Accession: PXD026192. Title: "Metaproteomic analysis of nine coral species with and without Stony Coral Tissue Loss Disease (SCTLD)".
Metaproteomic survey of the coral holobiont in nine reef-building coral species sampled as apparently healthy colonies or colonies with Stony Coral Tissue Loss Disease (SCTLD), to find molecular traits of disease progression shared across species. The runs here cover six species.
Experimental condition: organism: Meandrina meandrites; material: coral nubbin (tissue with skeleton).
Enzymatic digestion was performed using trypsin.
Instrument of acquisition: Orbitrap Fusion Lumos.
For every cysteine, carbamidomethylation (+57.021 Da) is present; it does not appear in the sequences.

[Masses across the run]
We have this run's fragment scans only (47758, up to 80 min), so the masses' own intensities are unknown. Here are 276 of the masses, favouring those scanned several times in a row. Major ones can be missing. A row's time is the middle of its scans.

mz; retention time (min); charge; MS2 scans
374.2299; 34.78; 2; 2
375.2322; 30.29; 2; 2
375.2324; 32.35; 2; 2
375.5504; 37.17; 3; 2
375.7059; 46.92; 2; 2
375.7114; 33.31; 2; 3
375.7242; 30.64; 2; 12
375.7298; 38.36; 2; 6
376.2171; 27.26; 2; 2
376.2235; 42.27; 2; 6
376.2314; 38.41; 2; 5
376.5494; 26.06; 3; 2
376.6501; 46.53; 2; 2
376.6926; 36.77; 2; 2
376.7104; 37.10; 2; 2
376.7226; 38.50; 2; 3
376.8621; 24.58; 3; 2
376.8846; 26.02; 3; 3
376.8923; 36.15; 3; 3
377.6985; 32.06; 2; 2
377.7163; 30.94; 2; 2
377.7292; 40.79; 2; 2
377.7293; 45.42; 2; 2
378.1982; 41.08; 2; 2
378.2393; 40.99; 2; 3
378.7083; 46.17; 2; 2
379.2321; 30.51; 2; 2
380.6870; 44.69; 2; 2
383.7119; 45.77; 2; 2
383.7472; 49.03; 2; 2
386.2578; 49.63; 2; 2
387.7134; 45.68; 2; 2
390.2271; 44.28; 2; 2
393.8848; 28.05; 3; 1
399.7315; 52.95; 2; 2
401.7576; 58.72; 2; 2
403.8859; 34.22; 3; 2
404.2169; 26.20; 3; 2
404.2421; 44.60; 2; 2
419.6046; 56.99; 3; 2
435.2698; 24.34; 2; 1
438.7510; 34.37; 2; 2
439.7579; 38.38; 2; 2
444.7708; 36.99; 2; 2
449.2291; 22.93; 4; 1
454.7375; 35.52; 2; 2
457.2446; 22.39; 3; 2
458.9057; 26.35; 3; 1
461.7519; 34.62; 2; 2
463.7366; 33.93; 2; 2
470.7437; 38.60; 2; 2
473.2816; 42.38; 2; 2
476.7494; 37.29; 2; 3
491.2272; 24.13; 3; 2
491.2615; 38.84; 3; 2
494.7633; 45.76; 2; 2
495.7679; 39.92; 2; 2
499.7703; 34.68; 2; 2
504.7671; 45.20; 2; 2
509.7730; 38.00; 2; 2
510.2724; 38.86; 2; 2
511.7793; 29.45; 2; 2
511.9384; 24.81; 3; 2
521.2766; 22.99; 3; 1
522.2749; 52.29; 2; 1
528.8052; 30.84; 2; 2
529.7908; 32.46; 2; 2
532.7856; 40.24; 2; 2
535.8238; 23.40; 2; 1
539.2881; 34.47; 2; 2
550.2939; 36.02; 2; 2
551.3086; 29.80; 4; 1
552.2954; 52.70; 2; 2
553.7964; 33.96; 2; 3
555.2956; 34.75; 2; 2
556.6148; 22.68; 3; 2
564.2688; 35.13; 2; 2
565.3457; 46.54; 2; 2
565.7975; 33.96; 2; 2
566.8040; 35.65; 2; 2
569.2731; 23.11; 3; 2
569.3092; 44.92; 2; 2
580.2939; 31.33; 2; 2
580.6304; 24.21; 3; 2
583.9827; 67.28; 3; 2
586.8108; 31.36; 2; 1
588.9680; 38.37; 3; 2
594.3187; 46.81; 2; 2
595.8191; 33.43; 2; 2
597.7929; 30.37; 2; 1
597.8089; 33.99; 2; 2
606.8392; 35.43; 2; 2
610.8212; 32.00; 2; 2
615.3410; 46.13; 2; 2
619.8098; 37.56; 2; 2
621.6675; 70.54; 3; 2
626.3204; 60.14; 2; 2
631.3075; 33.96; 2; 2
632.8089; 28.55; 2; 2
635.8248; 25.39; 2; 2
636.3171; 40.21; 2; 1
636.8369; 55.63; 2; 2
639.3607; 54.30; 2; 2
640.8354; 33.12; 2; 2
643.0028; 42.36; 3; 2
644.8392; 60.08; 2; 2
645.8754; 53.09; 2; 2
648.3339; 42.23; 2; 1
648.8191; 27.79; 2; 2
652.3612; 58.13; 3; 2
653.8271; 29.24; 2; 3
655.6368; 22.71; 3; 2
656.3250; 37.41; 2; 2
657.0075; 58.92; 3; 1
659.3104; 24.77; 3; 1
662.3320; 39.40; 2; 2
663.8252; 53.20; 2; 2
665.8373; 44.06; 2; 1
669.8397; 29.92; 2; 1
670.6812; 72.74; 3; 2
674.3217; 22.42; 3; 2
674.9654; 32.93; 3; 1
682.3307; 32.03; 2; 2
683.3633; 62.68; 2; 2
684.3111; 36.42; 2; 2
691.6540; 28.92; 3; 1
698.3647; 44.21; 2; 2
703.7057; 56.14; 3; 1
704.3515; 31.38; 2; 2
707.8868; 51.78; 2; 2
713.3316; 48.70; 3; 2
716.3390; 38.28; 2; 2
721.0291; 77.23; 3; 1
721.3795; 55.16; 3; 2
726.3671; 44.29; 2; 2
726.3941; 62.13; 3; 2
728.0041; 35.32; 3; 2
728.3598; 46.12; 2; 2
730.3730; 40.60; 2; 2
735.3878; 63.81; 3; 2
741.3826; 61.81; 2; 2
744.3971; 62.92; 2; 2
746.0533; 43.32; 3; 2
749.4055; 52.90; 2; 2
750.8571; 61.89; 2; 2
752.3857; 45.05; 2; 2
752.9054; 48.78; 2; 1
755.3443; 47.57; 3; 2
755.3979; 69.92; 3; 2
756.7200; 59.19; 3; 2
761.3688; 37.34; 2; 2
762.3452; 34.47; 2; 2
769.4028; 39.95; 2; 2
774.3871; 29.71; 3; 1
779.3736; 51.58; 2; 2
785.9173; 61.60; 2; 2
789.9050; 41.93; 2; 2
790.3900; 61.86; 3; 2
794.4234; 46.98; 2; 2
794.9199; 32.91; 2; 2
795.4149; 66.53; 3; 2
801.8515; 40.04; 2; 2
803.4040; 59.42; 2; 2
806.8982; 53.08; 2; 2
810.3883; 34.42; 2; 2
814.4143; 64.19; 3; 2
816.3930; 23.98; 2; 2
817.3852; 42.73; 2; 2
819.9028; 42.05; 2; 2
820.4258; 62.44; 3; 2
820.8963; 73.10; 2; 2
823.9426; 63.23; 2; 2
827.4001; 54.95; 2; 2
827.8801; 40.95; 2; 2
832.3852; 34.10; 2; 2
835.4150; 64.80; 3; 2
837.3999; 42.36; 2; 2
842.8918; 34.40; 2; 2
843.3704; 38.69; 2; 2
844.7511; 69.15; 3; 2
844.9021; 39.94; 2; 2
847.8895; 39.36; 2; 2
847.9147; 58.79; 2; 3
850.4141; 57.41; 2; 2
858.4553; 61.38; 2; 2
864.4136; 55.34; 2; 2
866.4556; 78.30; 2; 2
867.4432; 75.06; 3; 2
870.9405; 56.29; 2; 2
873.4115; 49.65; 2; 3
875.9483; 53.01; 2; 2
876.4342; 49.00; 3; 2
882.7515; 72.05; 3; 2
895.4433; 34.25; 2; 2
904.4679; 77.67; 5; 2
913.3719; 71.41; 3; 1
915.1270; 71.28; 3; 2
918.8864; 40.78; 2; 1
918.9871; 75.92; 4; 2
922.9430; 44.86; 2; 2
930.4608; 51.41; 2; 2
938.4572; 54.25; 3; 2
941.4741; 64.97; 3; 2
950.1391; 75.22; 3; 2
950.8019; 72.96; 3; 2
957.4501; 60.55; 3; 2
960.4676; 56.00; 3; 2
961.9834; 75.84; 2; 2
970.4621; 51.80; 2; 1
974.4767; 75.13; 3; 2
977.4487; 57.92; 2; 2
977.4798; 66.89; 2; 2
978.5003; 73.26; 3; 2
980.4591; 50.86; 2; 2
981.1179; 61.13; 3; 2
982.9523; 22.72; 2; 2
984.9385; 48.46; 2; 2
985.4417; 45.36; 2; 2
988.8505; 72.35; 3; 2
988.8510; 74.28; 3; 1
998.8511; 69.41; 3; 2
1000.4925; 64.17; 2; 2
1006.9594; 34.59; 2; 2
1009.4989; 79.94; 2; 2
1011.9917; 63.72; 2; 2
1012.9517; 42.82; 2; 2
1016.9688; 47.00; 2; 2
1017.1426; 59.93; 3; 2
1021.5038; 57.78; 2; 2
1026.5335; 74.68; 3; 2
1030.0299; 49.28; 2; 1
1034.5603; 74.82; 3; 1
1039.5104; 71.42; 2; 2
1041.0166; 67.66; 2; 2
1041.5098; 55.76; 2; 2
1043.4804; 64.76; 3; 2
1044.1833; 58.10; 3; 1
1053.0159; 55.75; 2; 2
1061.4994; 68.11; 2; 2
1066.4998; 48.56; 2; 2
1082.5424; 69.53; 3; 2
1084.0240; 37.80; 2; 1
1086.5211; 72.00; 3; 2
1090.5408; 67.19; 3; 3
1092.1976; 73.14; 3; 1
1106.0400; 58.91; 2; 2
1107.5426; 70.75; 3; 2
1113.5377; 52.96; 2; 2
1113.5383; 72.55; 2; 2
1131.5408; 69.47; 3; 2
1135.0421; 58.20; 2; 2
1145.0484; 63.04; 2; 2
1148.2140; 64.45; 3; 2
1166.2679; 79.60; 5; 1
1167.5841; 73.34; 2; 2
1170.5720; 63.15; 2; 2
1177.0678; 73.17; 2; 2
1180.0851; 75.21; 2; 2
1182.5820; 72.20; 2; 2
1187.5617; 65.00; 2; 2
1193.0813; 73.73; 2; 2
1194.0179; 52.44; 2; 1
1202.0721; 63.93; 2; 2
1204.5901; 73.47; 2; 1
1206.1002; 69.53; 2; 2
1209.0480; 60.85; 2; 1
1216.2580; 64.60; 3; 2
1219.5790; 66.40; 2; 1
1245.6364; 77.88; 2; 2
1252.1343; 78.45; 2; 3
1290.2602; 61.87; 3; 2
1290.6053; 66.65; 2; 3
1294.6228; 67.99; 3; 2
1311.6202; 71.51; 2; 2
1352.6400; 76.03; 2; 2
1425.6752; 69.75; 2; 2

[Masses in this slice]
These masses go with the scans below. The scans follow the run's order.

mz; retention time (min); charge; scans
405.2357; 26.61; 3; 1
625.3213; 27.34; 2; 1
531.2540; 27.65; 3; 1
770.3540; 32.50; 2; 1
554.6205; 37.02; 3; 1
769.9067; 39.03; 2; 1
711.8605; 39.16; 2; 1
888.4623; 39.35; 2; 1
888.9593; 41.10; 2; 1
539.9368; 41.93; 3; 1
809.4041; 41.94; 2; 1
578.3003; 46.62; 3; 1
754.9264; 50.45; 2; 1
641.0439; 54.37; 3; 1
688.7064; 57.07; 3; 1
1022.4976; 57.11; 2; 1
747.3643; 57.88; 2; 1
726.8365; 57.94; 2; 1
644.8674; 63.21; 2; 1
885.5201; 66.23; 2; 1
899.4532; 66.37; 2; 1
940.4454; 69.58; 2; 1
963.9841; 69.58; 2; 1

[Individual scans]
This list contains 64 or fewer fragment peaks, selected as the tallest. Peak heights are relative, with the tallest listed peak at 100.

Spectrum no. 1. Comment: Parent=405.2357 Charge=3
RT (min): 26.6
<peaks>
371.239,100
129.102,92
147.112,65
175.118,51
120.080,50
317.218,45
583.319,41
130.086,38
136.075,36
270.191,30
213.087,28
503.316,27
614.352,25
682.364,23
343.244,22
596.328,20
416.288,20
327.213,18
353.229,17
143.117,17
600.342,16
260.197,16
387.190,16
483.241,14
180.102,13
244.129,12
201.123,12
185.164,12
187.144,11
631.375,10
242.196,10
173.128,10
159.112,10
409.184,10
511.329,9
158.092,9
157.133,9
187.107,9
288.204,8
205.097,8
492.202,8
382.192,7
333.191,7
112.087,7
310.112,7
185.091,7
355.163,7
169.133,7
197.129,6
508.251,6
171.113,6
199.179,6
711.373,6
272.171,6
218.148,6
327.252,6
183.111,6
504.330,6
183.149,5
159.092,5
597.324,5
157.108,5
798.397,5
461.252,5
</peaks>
Fragment matches: 371.239: b3, 129.102: y1-H2O, 147.112: y1, 317.218: y3, 583.319: b5, 130.086: y1-NH3, 270.191: b2, 213.087: int. PD, 503.316: y5, 614.352: y6-NH3, 343.244: a3, 416.288: y4, 353.229: b3-H2O, 143.117: int. GL-CO, 260.197: y2, 244.129: int. SVG, 631.375: y6, 242.196: a2, 159.112: y3++, 187.107: int. SV, 112.087: immonium R-NH3, 185.091: int. PD-CO, 171.113: int. GL, 711.373: b6
Plausible peptides:
#1 RLTPDQSVGLK 0.99

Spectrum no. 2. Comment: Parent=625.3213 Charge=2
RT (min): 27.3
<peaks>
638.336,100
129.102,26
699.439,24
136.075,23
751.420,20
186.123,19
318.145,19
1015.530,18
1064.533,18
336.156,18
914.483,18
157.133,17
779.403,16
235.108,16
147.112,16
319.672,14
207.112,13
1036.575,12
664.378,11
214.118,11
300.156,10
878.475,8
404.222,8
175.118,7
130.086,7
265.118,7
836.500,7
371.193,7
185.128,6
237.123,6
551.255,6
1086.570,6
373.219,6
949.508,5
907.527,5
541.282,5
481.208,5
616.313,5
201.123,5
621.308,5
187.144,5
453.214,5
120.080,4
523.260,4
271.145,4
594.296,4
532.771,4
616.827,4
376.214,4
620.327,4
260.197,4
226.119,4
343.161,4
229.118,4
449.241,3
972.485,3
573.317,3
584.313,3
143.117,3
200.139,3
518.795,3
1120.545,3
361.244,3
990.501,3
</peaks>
Fragment matches: 638.336: y6, 136.075: immonium Y, 751.420: y7, 318.145: b3-H2O, 1015.530: y9, 336.156: b3, 914.483: y8, 235.108: b2, 319.672: y6++, 207.112: a2, 404.222: y4, 175.118: y1, 265.118: int. TY, 237.123: int. TY-CO, 1086.570: y10, 541.282: y5, 481.208: b4-H2O, 616.313: precursor-H2O++, 621.308: y6-NH3, 271.145: y5++, 594.296: b5-H2O, 376.214: y7++, 620.327: y6-H2O, 449.241: int. ATYL
Plausible peptides:
#1 YATYLPHTAGR 0.99

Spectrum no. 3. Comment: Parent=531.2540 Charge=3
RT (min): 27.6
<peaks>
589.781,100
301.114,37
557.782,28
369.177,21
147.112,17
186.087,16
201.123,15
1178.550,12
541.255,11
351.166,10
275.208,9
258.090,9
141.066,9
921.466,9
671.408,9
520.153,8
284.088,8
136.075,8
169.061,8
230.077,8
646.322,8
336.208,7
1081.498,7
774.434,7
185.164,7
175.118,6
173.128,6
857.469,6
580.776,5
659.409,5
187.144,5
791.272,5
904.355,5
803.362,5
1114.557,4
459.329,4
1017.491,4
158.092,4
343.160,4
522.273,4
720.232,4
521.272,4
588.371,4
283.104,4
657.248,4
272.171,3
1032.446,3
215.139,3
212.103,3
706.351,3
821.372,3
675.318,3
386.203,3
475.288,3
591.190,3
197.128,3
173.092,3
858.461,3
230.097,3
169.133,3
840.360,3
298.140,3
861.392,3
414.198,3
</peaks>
Fragment matches: 589.781: y10++, 301.114: b3, 557.782: y10-CH4SO++, 147.112: y1, 186.087: b2, 1178.550: y10, 541.255: y9++, 275.208: y2, 258.090: int. PC, 921.466: y8, 520.153: int. PCM[+15.9949]D, 284.088: b3-NH3, 169.061: b2-NH3, 230.077: int. ND, 646.322: y11++, 1081.498: y9, 774.434: y7, 857.469: y8-CH4SO, 580.776: y10-H2O++, 659.409: y6, 1114.557: y10-CH4SO, 459.329: y4, 158.092: a2, 343.160: int. NDI, 720.232: int. PCM[+15.9949]DAE, 588.371: y5, 283.104: b3-H2O, 386.203: a4, 591.190: int. PCM[+15.9949]DA, 230.097: int. PC-CO, 414.198: b4
Plausible peptides:
#1 ANDIPCM[+15.9949]DAEALKK 0.99

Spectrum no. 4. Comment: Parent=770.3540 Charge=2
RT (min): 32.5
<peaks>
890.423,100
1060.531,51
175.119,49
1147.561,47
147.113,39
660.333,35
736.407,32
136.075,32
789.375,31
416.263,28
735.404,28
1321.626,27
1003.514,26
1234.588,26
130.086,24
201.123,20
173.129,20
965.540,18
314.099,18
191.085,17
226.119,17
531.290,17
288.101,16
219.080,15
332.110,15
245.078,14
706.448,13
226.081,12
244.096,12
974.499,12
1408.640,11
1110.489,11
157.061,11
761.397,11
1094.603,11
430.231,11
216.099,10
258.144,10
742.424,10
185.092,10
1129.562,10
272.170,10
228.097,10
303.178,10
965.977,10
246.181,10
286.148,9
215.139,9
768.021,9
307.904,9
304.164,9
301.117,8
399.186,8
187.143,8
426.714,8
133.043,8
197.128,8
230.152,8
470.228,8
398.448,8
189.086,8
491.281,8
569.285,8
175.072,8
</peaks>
Fragment matches: 890.423: y7, 1060.531: y9, 175.119: y1, 1147.561: y10, 660.333: y5, 789.375: y6, 416.263: y3, 1321.626: y12, 1003.514: y8, 1234.588: y11, 191.085: a2, 531.290: y4, 288.101: b3-H2O, 219.080: b2, 245.078: int. ED, 157.061: int. SS-H2O, 258.144: int. SGL, 303.178: y2, 286.148: y2-NH3, 215.139: int. LT, 187.143: int. LT-CO, 197.128: int. LT-H2O, 175.072: int. SS
Plausible peptides:
#1 MSSSSGLTEEDLQR 0.99

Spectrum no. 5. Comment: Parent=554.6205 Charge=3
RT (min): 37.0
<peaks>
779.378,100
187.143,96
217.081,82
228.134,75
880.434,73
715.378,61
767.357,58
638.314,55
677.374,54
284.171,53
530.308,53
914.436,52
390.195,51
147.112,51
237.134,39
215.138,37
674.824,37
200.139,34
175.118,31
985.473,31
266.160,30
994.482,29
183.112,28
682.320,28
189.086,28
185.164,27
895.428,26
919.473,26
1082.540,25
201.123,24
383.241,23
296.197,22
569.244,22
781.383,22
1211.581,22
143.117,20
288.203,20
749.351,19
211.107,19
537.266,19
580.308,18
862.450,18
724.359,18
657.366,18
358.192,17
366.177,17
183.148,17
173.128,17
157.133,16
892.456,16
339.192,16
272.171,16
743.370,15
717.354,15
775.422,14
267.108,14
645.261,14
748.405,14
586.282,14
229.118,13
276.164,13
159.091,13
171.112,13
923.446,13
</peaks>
Fragment matches: 187.143: a2, 715.378: a6, 677.374: y5, 284.171: y2, 530.308: y4, 914.436: b9, 147.112: y1, 215.138: b2, 674.824: y12++, 985.473: b10, 266.160: y2-H2O, 919.473: y9, 1082.540: y10, 383.241: y3, 296.197: b3-H2O, 1211.581: y11, 580.308: b5, 862.450: y8, 724.359: y13++, 366.177: int. VHE, 339.192: y5++, 743.370: b6, 748.405: y6
Plausible peptides:
#1 TLVHEYGGGAFFVHK 0.99

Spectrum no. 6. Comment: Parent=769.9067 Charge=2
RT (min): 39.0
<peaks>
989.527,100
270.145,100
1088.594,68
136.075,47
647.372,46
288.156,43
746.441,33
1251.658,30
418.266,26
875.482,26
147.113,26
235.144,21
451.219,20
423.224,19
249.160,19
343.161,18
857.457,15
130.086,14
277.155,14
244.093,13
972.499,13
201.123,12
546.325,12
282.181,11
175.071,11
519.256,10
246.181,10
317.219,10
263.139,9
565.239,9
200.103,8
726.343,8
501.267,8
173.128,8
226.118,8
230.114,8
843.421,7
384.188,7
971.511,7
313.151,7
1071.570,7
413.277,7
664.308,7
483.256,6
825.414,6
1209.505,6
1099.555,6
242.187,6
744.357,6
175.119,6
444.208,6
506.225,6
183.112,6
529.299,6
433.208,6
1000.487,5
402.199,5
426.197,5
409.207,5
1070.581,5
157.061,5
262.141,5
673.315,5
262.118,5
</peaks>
Fragment matches: 989.527: y9, 270.145: b3-H2O, 1088.594: y10, 136.075: immonium Y, 647.372: y6, 288.156: b3, 746.441: y7, 1251.658: y11, 418.266: y4, 875.482: y8, 147.113: y1, 235.144: int. YV-CO, 451.219: b4, 423.224: a4, 249.160: int. LY-CO, 343.161: int. VNE, 130.086: y1-NH3, 277.155: int. LY, 244.093: int. NE, 972.499: y9-NH3, 201.123: int. SL, 546.325: y5, 175.071: b2, 246.181: y2, 317.219: y3, 263.139: int. YV, 173.128: int. SL-CO, 230.114: int. TQ, 971.511: y9-H2O, 1071.570: y10-NH3, 444.208: int. NEVT, 506.225: int. YVNE, 183.112: int. SL-H2O, 529.299: y5-NH3, 433.208: b4-H2O, 402.199: int. TQTA, 1070.581: y10-H2O, 157.061: b2-H2O
Plausible peptides:
#1 SSLYVNEVTQTAVK 0.99

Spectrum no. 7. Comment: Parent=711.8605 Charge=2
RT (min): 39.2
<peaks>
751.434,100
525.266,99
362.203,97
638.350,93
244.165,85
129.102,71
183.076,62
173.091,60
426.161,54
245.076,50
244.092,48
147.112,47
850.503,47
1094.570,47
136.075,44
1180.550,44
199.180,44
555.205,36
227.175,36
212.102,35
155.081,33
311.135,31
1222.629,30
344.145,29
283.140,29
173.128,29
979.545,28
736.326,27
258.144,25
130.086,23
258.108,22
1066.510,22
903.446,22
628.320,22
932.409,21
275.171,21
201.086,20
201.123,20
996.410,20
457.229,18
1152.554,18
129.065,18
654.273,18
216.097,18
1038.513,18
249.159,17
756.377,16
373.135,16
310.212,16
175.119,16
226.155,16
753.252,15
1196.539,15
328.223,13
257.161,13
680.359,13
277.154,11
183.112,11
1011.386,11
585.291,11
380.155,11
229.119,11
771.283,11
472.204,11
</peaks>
Fragment matches: 751.434: y6, 525.266: y4, 362.203: y3, 638.350: y5, 129.102: y1-H2O, 183.076: b2-H2O, 173.091: a2, 426.161: b5-H2O, 245.076: int. DE, 244.092: int. GAD, 147.112: y1, 850.503: y7, 1094.570: y9, 136.075: immonium Y, 199.180: int. IL-CO, 555.205: b6-H2O, 227.175: int. IL, 311.135: b4-H2O, 1222.629: y11, 344.145: int. DEV, 979.545: y8, 258.144: y2-NH3, 130.086: y1-NH3, 258.108: b3, 275.171: y2, 201.086: b2, 201.123: int. EV-CO, 457.229: int. DEVI, 129.065: int. AG, 654.273: b7-H2O, 216.097: int. SQ, 249.159: int. LY-CO, 373.135: int. GADE, 257.161: y2-H2O, 277.154: int. LY, 229.119: int. EV
Plausible peptides:
#1 EAGADEVILYSQK 0.99

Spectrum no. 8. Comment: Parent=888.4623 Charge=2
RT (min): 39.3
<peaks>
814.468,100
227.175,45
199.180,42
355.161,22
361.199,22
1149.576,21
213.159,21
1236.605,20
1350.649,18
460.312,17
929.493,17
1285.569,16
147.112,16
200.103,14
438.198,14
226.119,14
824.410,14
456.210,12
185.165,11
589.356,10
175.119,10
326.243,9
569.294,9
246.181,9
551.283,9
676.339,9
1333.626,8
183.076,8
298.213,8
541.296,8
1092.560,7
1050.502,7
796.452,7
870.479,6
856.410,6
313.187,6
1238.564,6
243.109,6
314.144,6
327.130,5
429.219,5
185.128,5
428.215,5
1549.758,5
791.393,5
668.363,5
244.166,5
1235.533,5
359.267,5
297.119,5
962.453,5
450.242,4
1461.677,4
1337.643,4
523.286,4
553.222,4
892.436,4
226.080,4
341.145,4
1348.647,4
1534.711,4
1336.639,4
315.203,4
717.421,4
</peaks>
Fragment matches: 814.468: y7, 227.175: b2, 199.180: a2, 355.161: int. PQE, 1149.576: y10, 1236.605: y11, 1350.649: y12, 460.312: y4, 929.493: y8, 147.112: y1, 200.103: int. AQ, 226.119: int. PQ, 456.210: int. PQET, 589.356: y5, 569.294: int. PQETI, 246.181: y2, 1333.626: y12-NH3, 298.213: b3, 1092.560: y9, 796.452: y7-H2O, 313.187: int. LAQ, 243.109: int. QN, 314.144: int. AQN, 185.128: int. LA, 1549.758: y14, 668.363: int. PQETIV, 359.267: y3, 962.453: b9, 1461.677: y13-NH3, 523.286: b5-NH3, 341.145: int. DPQ, 717.421: y6
Plausible peptides:
#1 ILAQNSGYDPQETIVK 0.99
Further peaks fit a co-eluting peptide: IVLIGTQGTTGTSVNDAK [z=2] - 213.159: b2, 326.243: b3, 791.393: y8, 892.436: y9, 1050.502: y11, 1336.639: y14

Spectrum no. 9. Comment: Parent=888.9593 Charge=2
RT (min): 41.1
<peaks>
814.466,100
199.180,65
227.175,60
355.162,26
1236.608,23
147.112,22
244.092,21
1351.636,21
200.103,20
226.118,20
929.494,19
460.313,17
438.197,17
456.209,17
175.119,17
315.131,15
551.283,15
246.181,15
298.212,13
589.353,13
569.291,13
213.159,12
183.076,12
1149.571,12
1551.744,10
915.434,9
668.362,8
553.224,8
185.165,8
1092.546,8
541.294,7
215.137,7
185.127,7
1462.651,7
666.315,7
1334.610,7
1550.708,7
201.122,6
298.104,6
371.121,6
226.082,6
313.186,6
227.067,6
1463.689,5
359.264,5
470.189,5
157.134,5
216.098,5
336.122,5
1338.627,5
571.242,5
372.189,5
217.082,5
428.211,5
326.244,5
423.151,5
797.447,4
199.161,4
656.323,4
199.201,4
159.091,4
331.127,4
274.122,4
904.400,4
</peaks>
Compared with scan 8, the neutral mass is about 0.99 Da heavier. The peaks in common include that scan's y3, y4, y5, y7, y8, y9, y10 and y11. Moved by the same mass: scan 8's y12 to 1351.636.
Fragment matches: 814.466: y7, 199.180: a2, 227.175: b2, 355.162: int. PQE, 1236.608: y11, 147.112: y1, 244.092: int. QN[+0.9840], 1351.636: y12, 200.103: int. AQ, 226.118: int. PQ, 929.494: y8, 460.313: y4, 456.209: int. PQET, 315.131: int. AQN[+0.9840], 246.181: y2, 298.212: b3, 589.353: y5, 569.291: int. PQETI, 213.159: int. IV, 1149.571: y10, 668.362: int. PQETIV, 185.165: int. IV-CO, 1092.546: y9, 541.294: b5, 215.137: int. TI, 185.127: int. LA, 1334.610: y12-NH3, 313.186: int. LAQ, 359.264: y3, 470.189: int. DPQE, 157.134: int. LA-CO, 216.098: int. QN[+0.9840]-CO, 428.211: int. LAQN[+0.9840], 423.151: int. N[+0.9840]SGY, 797.447: y7-NH3, 331.127: int. QN[+0.9840]S
Plausible peptides:
#1 ILAQN[+0.9840]SGYDPQETIVK 0.99

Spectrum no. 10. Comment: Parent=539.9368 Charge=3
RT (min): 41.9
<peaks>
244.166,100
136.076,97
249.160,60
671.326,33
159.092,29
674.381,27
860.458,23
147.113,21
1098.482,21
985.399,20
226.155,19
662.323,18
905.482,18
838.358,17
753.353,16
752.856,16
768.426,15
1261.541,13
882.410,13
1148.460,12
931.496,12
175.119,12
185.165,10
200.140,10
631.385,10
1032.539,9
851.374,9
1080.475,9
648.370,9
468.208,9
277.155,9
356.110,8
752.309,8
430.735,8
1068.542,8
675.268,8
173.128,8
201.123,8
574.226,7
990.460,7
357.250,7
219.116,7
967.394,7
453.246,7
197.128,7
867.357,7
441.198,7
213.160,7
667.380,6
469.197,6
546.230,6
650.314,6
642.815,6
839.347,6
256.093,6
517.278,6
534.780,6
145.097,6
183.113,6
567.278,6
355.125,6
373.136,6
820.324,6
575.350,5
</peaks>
Fragment matches: 244.166: y2, 136.076: immonium Y, 249.160: a2, 671.326: y11++, 147.113: y1, 226.155: y2-H2O, 662.323: y11-H2O++, 905.482: y7, 753.353: y12++ isotope, 752.856: y12++, 768.426: y6, 1261.541: b10, 277.155: b2, 1068.542: y8, 357.250: y3, 453.246: y7++, 667.380: y5, 642.815: y10++, 534.780: y8++
Plausible peptides:
#1 LYGSEYHTYFLPK 0.99

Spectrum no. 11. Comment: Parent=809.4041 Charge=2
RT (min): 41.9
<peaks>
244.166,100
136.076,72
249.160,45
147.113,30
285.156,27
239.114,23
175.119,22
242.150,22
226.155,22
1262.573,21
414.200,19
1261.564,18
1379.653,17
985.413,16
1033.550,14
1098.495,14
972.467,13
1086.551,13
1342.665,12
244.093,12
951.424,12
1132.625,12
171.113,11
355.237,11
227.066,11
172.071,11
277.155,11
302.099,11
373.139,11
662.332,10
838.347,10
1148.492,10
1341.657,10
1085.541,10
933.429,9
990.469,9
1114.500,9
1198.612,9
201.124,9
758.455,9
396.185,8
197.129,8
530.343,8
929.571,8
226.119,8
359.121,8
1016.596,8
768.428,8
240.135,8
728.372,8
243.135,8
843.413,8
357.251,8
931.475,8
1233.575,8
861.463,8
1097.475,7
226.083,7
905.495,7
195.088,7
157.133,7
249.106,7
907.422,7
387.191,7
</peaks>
The same neutral mass as scan 10, at another charge and at about the same time. The peaks in common include scan 10's b2, b10, y1, y2, y3, y6 and y7.
Fragment matches: 244.166: y2, 136.076: immonium Y, 249.160: a2, 147.113: y1, 226.155: y2-H2O, 1262.573: b10 isotope, 1261.564: b10, 1342.665: y11 isotope, 951.424: b8, 277.155: b2, 662.332: y11-H2O++, 1341.657: y11, 1114.500: b9, 768.428: y6, 357.251: y3, 905.495: y7
Plausible peptides:
#1 LYGSEYHTYFLPK 0.99

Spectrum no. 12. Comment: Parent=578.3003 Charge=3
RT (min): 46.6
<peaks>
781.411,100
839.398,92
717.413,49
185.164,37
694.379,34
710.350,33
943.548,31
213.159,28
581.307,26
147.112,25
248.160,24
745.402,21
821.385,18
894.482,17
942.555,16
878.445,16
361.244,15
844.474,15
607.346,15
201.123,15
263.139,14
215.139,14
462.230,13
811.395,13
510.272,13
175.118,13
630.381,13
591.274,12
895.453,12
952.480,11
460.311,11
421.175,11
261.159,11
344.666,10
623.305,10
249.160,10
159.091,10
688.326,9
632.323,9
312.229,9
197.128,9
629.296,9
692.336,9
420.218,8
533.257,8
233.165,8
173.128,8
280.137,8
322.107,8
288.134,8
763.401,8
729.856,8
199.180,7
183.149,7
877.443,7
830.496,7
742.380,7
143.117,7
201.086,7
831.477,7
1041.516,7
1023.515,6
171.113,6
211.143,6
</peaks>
Fragment matches: 781.411: y7, 839.398: b7, 717.413: y7-CH4SO, 185.164: int. VL-CO, 694.379: y6, 710.350: b6, 213.159: int. VL, 581.307: b5, 147.112: y1, 248.160: y2, 821.385: b7-H2O, 361.244: y3, 607.346: y5, 201.123: int. IS, 215.139: int. LT, 811.395: a7, 510.272: b4, 630.381: y6-CH4SO, 952.480: b8, 460.311: y4, 421.175: int. SSM[+15.9949]V, 197.128: int. LT-H2O, 692.336: b6-H2O, 173.128: int. IS-CO, 322.107: int. SSM[+15.9949], 763.401: y7-H2O, 830.496: y8-CH4SO, 201.086: int. AE
Plausible peptides:
#1 KSFFAEEISSM[+15.9949]VLTK 0.99

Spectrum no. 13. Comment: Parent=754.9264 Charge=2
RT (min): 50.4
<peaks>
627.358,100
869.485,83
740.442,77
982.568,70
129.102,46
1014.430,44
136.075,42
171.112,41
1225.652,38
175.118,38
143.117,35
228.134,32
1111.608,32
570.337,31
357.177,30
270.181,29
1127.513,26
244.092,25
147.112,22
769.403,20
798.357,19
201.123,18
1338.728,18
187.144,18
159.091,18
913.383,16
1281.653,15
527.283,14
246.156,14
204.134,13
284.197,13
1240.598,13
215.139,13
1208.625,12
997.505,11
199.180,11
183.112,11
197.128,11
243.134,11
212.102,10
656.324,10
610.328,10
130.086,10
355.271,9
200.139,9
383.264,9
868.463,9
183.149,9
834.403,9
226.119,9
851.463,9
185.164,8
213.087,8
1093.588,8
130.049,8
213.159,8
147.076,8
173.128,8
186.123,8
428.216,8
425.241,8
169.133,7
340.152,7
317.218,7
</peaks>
Fragment matches: 627.358: y6, 869.485: y8, 740.442: y7, 982.568: y9, 171.112: b2, 1225.652: y11, 175.118: y1, 143.117: a2, 228.134: int. LN, 1111.608: y10, 570.337: y5, 357.177: int. LNE, 244.092: int. NE, 769.403: b7, 1338.728: y12, 527.283: b5, 246.156: y2, 284.197: b3, 215.139: int. EL-CO, 1208.625: y11-NH3, 243.134: int. EL, 212.102: int. PN, 610.328: y6-NH3, 200.139: int. LN-CO, 851.463: y8-H2O, 185.164: int. VL-CO, 1093.588: y10-H2O, 213.159: int. VL
Plausible peptides:
#1 AVLNELELGPNIAR 0.99

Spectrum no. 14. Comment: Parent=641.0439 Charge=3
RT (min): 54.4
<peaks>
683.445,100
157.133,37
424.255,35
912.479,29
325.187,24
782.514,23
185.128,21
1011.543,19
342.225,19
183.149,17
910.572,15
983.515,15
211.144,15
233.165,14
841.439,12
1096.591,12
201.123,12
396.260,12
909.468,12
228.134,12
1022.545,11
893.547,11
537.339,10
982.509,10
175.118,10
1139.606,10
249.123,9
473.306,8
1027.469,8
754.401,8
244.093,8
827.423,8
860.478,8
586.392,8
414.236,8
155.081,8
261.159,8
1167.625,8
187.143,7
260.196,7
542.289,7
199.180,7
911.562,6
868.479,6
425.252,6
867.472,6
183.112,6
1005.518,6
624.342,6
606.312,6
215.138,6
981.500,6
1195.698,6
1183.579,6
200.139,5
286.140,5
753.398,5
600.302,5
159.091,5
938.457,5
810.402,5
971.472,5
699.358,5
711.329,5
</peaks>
Fragment matches: 683.445: y6, 157.133: a2, 424.255: int. VQVP, 912.479: b9, 325.187: int. QVP, 782.514: y7, 185.128: b2, 1011.543: b10, 342.225: y6++, 183.149: int. PL-CO, 910.572: y8, 211.144: int. PL, 841.439: b8, 228.134: int. VQ, 893.547: y8-NH3, 537.339: int. PLNVI, 1139.606: b11, 473.306: y4, 244.093: int. QD, 860.478: y16-NH3++, 586.392: y5, 260.196: y2, 200.139: int. VQ-CO, 286.140: int. DGL
Plausible peptides:
#1 ALQDGLRSAVQVPLNVIK 0.99

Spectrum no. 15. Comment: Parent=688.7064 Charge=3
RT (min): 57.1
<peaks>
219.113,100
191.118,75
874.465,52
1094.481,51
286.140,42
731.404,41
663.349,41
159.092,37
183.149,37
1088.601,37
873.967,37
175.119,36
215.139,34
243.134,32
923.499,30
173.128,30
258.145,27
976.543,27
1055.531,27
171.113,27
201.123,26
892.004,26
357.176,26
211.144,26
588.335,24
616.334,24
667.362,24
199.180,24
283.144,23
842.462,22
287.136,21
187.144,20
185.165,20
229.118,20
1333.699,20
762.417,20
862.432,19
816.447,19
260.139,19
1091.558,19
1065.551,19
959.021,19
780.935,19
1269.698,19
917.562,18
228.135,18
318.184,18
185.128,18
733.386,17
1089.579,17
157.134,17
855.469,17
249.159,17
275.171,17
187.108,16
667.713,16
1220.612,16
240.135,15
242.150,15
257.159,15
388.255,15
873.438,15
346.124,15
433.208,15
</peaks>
Fragment matches: 219.113: b2, 191.118: a2, 874.465: y15++ isotope, 286.140: int. AVD, 731.404: b7, 873.967: y15++, 923.499: y16++, 258.145: y2-NH3, 976.543: y8, 357.176: int. AVDA, 667.362: y11++, 1333.699: y11, 816.447: y14++, 959.021: y17++, 780.935: y13++, 318.184: b3, 275.171: y2, 1220.612: y10, 257.159: y2-H2O, 388.255: y3, 433.208: b4
Plausible peptides:
#1 FAVDAVKLEDMIKSELQK 0.99

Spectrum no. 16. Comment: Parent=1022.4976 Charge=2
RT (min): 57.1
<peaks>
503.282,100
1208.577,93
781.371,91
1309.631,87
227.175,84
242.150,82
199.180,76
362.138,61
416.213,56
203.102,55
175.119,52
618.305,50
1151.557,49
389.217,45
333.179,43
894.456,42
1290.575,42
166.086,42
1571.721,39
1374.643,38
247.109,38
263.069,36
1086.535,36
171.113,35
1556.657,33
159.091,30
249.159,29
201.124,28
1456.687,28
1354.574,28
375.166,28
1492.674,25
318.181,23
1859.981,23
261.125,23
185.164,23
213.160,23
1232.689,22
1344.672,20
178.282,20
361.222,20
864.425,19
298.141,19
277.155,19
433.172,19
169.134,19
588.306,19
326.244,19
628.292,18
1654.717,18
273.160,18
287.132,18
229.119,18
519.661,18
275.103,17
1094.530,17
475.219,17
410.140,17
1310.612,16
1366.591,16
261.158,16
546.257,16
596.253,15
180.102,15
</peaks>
Fragment matches: no assignments
Plausible peptides: not identified

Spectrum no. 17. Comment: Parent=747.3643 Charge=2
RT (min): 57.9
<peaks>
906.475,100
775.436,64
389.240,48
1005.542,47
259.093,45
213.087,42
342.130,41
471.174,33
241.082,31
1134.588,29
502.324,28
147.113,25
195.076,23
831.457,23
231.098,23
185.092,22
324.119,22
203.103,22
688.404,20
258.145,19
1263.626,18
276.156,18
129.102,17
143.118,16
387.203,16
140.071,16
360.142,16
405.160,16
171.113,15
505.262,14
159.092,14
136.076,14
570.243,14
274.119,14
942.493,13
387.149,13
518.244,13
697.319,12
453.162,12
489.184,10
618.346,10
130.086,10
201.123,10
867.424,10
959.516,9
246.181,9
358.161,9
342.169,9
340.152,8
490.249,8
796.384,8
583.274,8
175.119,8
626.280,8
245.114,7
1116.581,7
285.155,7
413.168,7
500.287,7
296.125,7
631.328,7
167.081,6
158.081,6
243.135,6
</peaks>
Fragment matches: 906.475: y7, 775.436: y6, 389.240: y3, 1005.542: y8, 259.093: int. EE, 213.087: b2-H2O, 342.130: b3-H2O, 471.174: b4-H2O, 241.082: int. EE-H2O, 1134.588: y9, 502.324: y4, 147.113: y1, 231.098: b2, 203.103: a2, 688.404: y5, 258.145: y2-H2O, 1263.626: y10, 276.156: y2, 129.102: y1-H2O, 387.203: int. SWI, 360.142: b3, 405.160: int. MSW, 159.092: immonium W, 570.243: b5-H2O, 274.119: int. SW, 387.149: int. MSW-H2O, 518.244: int. MSWI, 489.184: b4, 130.086: y1-NH3, 358.161: int. EEV, 340.152: int. EEV-H2O, 1116.581: y9-H2O, 500.287: int. SWIL, 243.135: int. LE
Plausible peptides:
#1 ETEEVMSWILEK 0.99

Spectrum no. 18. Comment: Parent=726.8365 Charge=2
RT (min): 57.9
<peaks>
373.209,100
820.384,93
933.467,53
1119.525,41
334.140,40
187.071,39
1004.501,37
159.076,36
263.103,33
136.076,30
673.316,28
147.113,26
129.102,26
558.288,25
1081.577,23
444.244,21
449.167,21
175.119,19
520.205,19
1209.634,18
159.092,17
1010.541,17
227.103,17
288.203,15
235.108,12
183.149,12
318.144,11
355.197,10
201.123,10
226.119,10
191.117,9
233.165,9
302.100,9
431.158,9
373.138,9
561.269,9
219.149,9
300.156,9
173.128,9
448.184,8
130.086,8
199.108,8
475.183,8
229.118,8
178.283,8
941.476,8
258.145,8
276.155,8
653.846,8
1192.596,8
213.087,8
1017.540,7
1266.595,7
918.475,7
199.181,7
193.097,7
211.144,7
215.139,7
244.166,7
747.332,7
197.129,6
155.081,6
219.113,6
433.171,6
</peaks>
Fragment matches: 373.209: y3, 820.384: y7, 933.467: y8, 1119.525: y10, 334.140: b3, 187.071: b2, 1004.501: y9, 159.076: a2, 263.103: int. FD, 673.316: y6, 147.113: y1, 129.102: y1-H2O, 558.288: y5, 444.244: y4, 449.167: b4, 520.205: b5, 227.103: int. PE, 235.108: int. FD-CO, 355.197: y3-H2O, 191.117: int. AF-CO, 431.158: b4-H2O, 300.156: int. DAL, 448.184: int. FDNA, 130.086: y1-NH3, 199.108: int. PE-CO, 258.145: y2-H2O, 276.155: y2, 1266.595: y11, 219.113: int. AF
Plausible peptides:
#1 DAFDALFDNAPEK 0.99

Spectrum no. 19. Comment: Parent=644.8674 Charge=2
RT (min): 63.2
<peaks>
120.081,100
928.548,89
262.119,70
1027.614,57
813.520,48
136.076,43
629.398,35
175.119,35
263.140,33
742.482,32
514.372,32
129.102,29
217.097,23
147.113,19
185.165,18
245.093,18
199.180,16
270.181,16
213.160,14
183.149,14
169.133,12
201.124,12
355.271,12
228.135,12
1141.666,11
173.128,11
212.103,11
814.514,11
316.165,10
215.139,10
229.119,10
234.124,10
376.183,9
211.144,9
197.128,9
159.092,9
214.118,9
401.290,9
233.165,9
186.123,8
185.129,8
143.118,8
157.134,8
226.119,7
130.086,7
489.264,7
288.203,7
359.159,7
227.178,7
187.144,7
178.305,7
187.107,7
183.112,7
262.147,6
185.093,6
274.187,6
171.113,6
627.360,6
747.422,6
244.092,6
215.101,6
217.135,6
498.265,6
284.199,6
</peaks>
Fragment matches: 120.081: immonium F, 928.548: y8, 262.119: b2, 1027.614: y9, 813.520: y7, 629.398: y5, 175.119: y1, 742.482: y6, 514.372: y4, 245.093: b2-NH3, 199.180: int. IL-CO, 201.124: int. ID-CO, 1141.666: y10, 229.119: int. ID, 234.124: a2, 214.118: int. NV, 401.290: y3, 186.123: int. NV-CO, 185.129: int. AI, 157.134: int. AI-CO, 288.203: y2, 227.178: int. IL, 187.107: int. VD-CO, 215.101: int. VD
Plausible peptides:
#1 FNVDAIDILIR 0.99

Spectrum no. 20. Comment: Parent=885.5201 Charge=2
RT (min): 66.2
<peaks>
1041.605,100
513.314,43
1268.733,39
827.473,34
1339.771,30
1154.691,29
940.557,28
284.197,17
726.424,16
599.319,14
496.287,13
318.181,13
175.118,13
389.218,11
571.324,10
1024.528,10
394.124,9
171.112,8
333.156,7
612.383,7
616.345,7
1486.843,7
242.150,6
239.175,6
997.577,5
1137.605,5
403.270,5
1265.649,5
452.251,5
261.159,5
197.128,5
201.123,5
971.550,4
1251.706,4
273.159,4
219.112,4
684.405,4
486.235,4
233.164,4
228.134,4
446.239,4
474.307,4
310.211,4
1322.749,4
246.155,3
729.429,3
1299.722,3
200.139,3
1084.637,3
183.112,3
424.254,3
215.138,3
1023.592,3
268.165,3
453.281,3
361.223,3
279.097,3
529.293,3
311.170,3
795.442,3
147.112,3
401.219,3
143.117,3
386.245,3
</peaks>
Fragment matches: 1041.605: y10, 513.314: y5, 1268.733: y12, 827.473: y8, 1339.771: y13, 1154.691: y11, 940.557: y9, 284.197: b3, 726.424: y7, 599.319: b6-NH3, 496.287: y5-NH3, 318.181: int. GLF, 175.118: y1, 389.218: int. GLFA, 171.112: b2, 333.156: int. FAN, 612.383: y6, 616.345: b6, 1486.843: y14, 242.150: int. GLA, 261.159: int. LF, 197.128: int. VP, 1251.706: y12-NH3, 219.112: int. FA, 233.164: int. LF-CO, 228.134: int. NI, 446.239: int. LFAN, 1322.749: y13-NH3, 246.155: y2, 729.429: b7, 200.139: int. NI-CO, 215.138: int. IT, 1023.592: y10-H2O, 268.165: int. PGL, 311.170: int. NVP, 143.117: a2
Plausible peptides:
#1 IGLFANITLTNVPGLAR 0.99

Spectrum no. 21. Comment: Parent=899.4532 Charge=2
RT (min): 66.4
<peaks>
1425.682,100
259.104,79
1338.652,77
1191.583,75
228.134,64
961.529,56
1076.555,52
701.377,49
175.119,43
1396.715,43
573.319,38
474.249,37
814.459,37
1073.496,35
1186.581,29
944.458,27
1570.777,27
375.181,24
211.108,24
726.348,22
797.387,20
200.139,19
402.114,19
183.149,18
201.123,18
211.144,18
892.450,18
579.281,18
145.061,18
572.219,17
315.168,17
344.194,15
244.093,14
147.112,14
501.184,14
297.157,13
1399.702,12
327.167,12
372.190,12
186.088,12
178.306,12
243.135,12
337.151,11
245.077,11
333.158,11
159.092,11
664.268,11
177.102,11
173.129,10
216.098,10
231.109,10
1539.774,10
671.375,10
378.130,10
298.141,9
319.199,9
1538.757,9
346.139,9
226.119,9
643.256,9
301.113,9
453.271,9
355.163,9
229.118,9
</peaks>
Fragment matches: 228.134: b2, 1396.715: y12, 1073.496: y9, 1186.581: y10, 944.458: y8, 1570.777: y14, 211.108: b2-NH3, 726.348: y6, 797.387: y7, 200.139: a2, 579.281: y5, 315.168: b3, 147.112: y1, 297.157: b3-H2O, 671.375: int. PLLEFA, 298.141: b3-NH3, 319.199: y3, 453.271: int. PLLE
Plausible peptides:
#1 VQSSPLLEFAFMEATK 0.90

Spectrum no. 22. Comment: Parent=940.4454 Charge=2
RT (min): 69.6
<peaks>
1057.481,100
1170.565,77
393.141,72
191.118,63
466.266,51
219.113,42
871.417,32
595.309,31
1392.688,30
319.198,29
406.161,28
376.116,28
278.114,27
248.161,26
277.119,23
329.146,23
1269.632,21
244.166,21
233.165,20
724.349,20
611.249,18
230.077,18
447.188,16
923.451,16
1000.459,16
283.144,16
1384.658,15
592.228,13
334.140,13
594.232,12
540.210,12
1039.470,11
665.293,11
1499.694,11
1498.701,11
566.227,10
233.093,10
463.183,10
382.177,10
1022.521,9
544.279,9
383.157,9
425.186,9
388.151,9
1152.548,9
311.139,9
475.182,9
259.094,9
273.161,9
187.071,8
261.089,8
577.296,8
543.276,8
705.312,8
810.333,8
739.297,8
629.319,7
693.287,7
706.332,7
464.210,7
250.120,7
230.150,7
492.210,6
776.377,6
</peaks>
Fragment matches: 1057.481: y9, 1170.565: y10, 393.141: int. YND, 191.118: a2, 466.266: y4, 219.113: b2, 871.417: y7, 595.309: y5, 319.198: y3, 406.161: int. EFE, 278.114: int. YN, 248.161: y2, 277.119: int. EF, 329.146: int. NDV, 1269.632: y11, 724.349: y6, 611.249: b5, 230.077: int. ND, 1000.459: y8, 283.144: int. FY-CO, 1384.658: y12, 334.140: int. GEF, 540.210: int. FYND, 1039.470: y9-H2O, 1499.694: y13 isotope, 1498.701: y13, 463.183: int. GEFE, 382.177: b3, 388.151: int. EFE-H2O, 1152.548: y10-H2O, 311.139: int. FY, 259.094: int. EE, 187.071: int. GE, 577.296: y5-H2O, 693.287: b6-NH3, 706.332: y6-H2O, 250.120: int. YN-CO, 230.150: y2-H2O, 492.210: int. YNDV
Plausible peptides:
#1 AFYNDVLGEFEEFATK 0.99

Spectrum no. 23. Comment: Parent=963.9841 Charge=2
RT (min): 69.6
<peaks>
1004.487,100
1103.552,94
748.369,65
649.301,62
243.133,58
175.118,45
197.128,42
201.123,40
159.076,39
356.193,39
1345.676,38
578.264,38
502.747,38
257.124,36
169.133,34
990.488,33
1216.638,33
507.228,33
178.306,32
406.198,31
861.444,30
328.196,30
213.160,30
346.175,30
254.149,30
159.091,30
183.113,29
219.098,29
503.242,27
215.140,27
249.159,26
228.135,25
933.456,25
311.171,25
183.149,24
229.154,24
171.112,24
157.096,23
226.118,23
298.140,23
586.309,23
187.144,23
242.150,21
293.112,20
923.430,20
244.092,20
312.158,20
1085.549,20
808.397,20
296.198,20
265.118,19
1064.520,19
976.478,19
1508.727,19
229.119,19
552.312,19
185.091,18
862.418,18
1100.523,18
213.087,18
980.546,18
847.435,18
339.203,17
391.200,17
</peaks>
Fragment matches: 1004.487: b11, 1103.552: b12, 649.301: int. PVYM[+15.9949]AA, 356.193: b5, 1345.676: b14, 578.264: int. PVYM[+15.9949]A, 257.124: int. GAGA, 1216.638: b13, 507.228: int. PVYM[+15.9949], 406.198: int. LEY, 328.196: a5, 219.098: y2, 228.135: b3, 933.456: b10, 157.096: b2, 226.118: int. GAP, 242.150: int. AAV, 1085.549: b12-H2O, 1508.727: b15, 552.312: b7, 862.418: b9
Plausible peptides:
#1 VGAGAPVYM[+15.9949]AAVLEYLSAE 0.99

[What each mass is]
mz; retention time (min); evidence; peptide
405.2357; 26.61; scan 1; RLTPDQSVGLK
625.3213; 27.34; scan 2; YATYLPHTAGR
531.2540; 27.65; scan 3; ANDIPCM[+15.9949]DAEALKK
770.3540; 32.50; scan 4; MSSSSGLTEEDLQR
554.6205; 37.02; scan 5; TLVHEYGGGAFFVHK
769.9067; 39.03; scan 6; SSLYVNEVTQTAVK
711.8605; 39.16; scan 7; EAGADEVILYSQK
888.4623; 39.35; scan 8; ILAQNSGYDPQETIVK
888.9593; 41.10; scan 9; ILAQN[+0.9840]SGYDPQETIVK
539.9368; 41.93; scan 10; LYGSEYHTYFLPK
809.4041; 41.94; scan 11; LYGSEYHTYFLPK
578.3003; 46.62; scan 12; KSFFAEEISSM[+15.9949]VLTK
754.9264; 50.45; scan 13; AVLNELELGPNIAR
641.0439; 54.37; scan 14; ALQDGLRSAVQVPLNVIK
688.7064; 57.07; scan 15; FAVDAVKLEDMIKSELQK
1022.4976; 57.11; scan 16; unassigned
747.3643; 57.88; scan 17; ETEEVMSWILEK
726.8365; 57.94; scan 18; DAFDALFDNAPEK
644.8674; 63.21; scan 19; FNVDAIDILIR
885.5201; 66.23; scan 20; IGLFANITLTNVPGLAR
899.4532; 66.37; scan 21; VQSSPLLEFAFMEATK
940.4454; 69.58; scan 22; AFYNDVLGEFEEFATK
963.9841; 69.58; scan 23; VGAGAPVYM[+15.9949]AAVLEYLSAE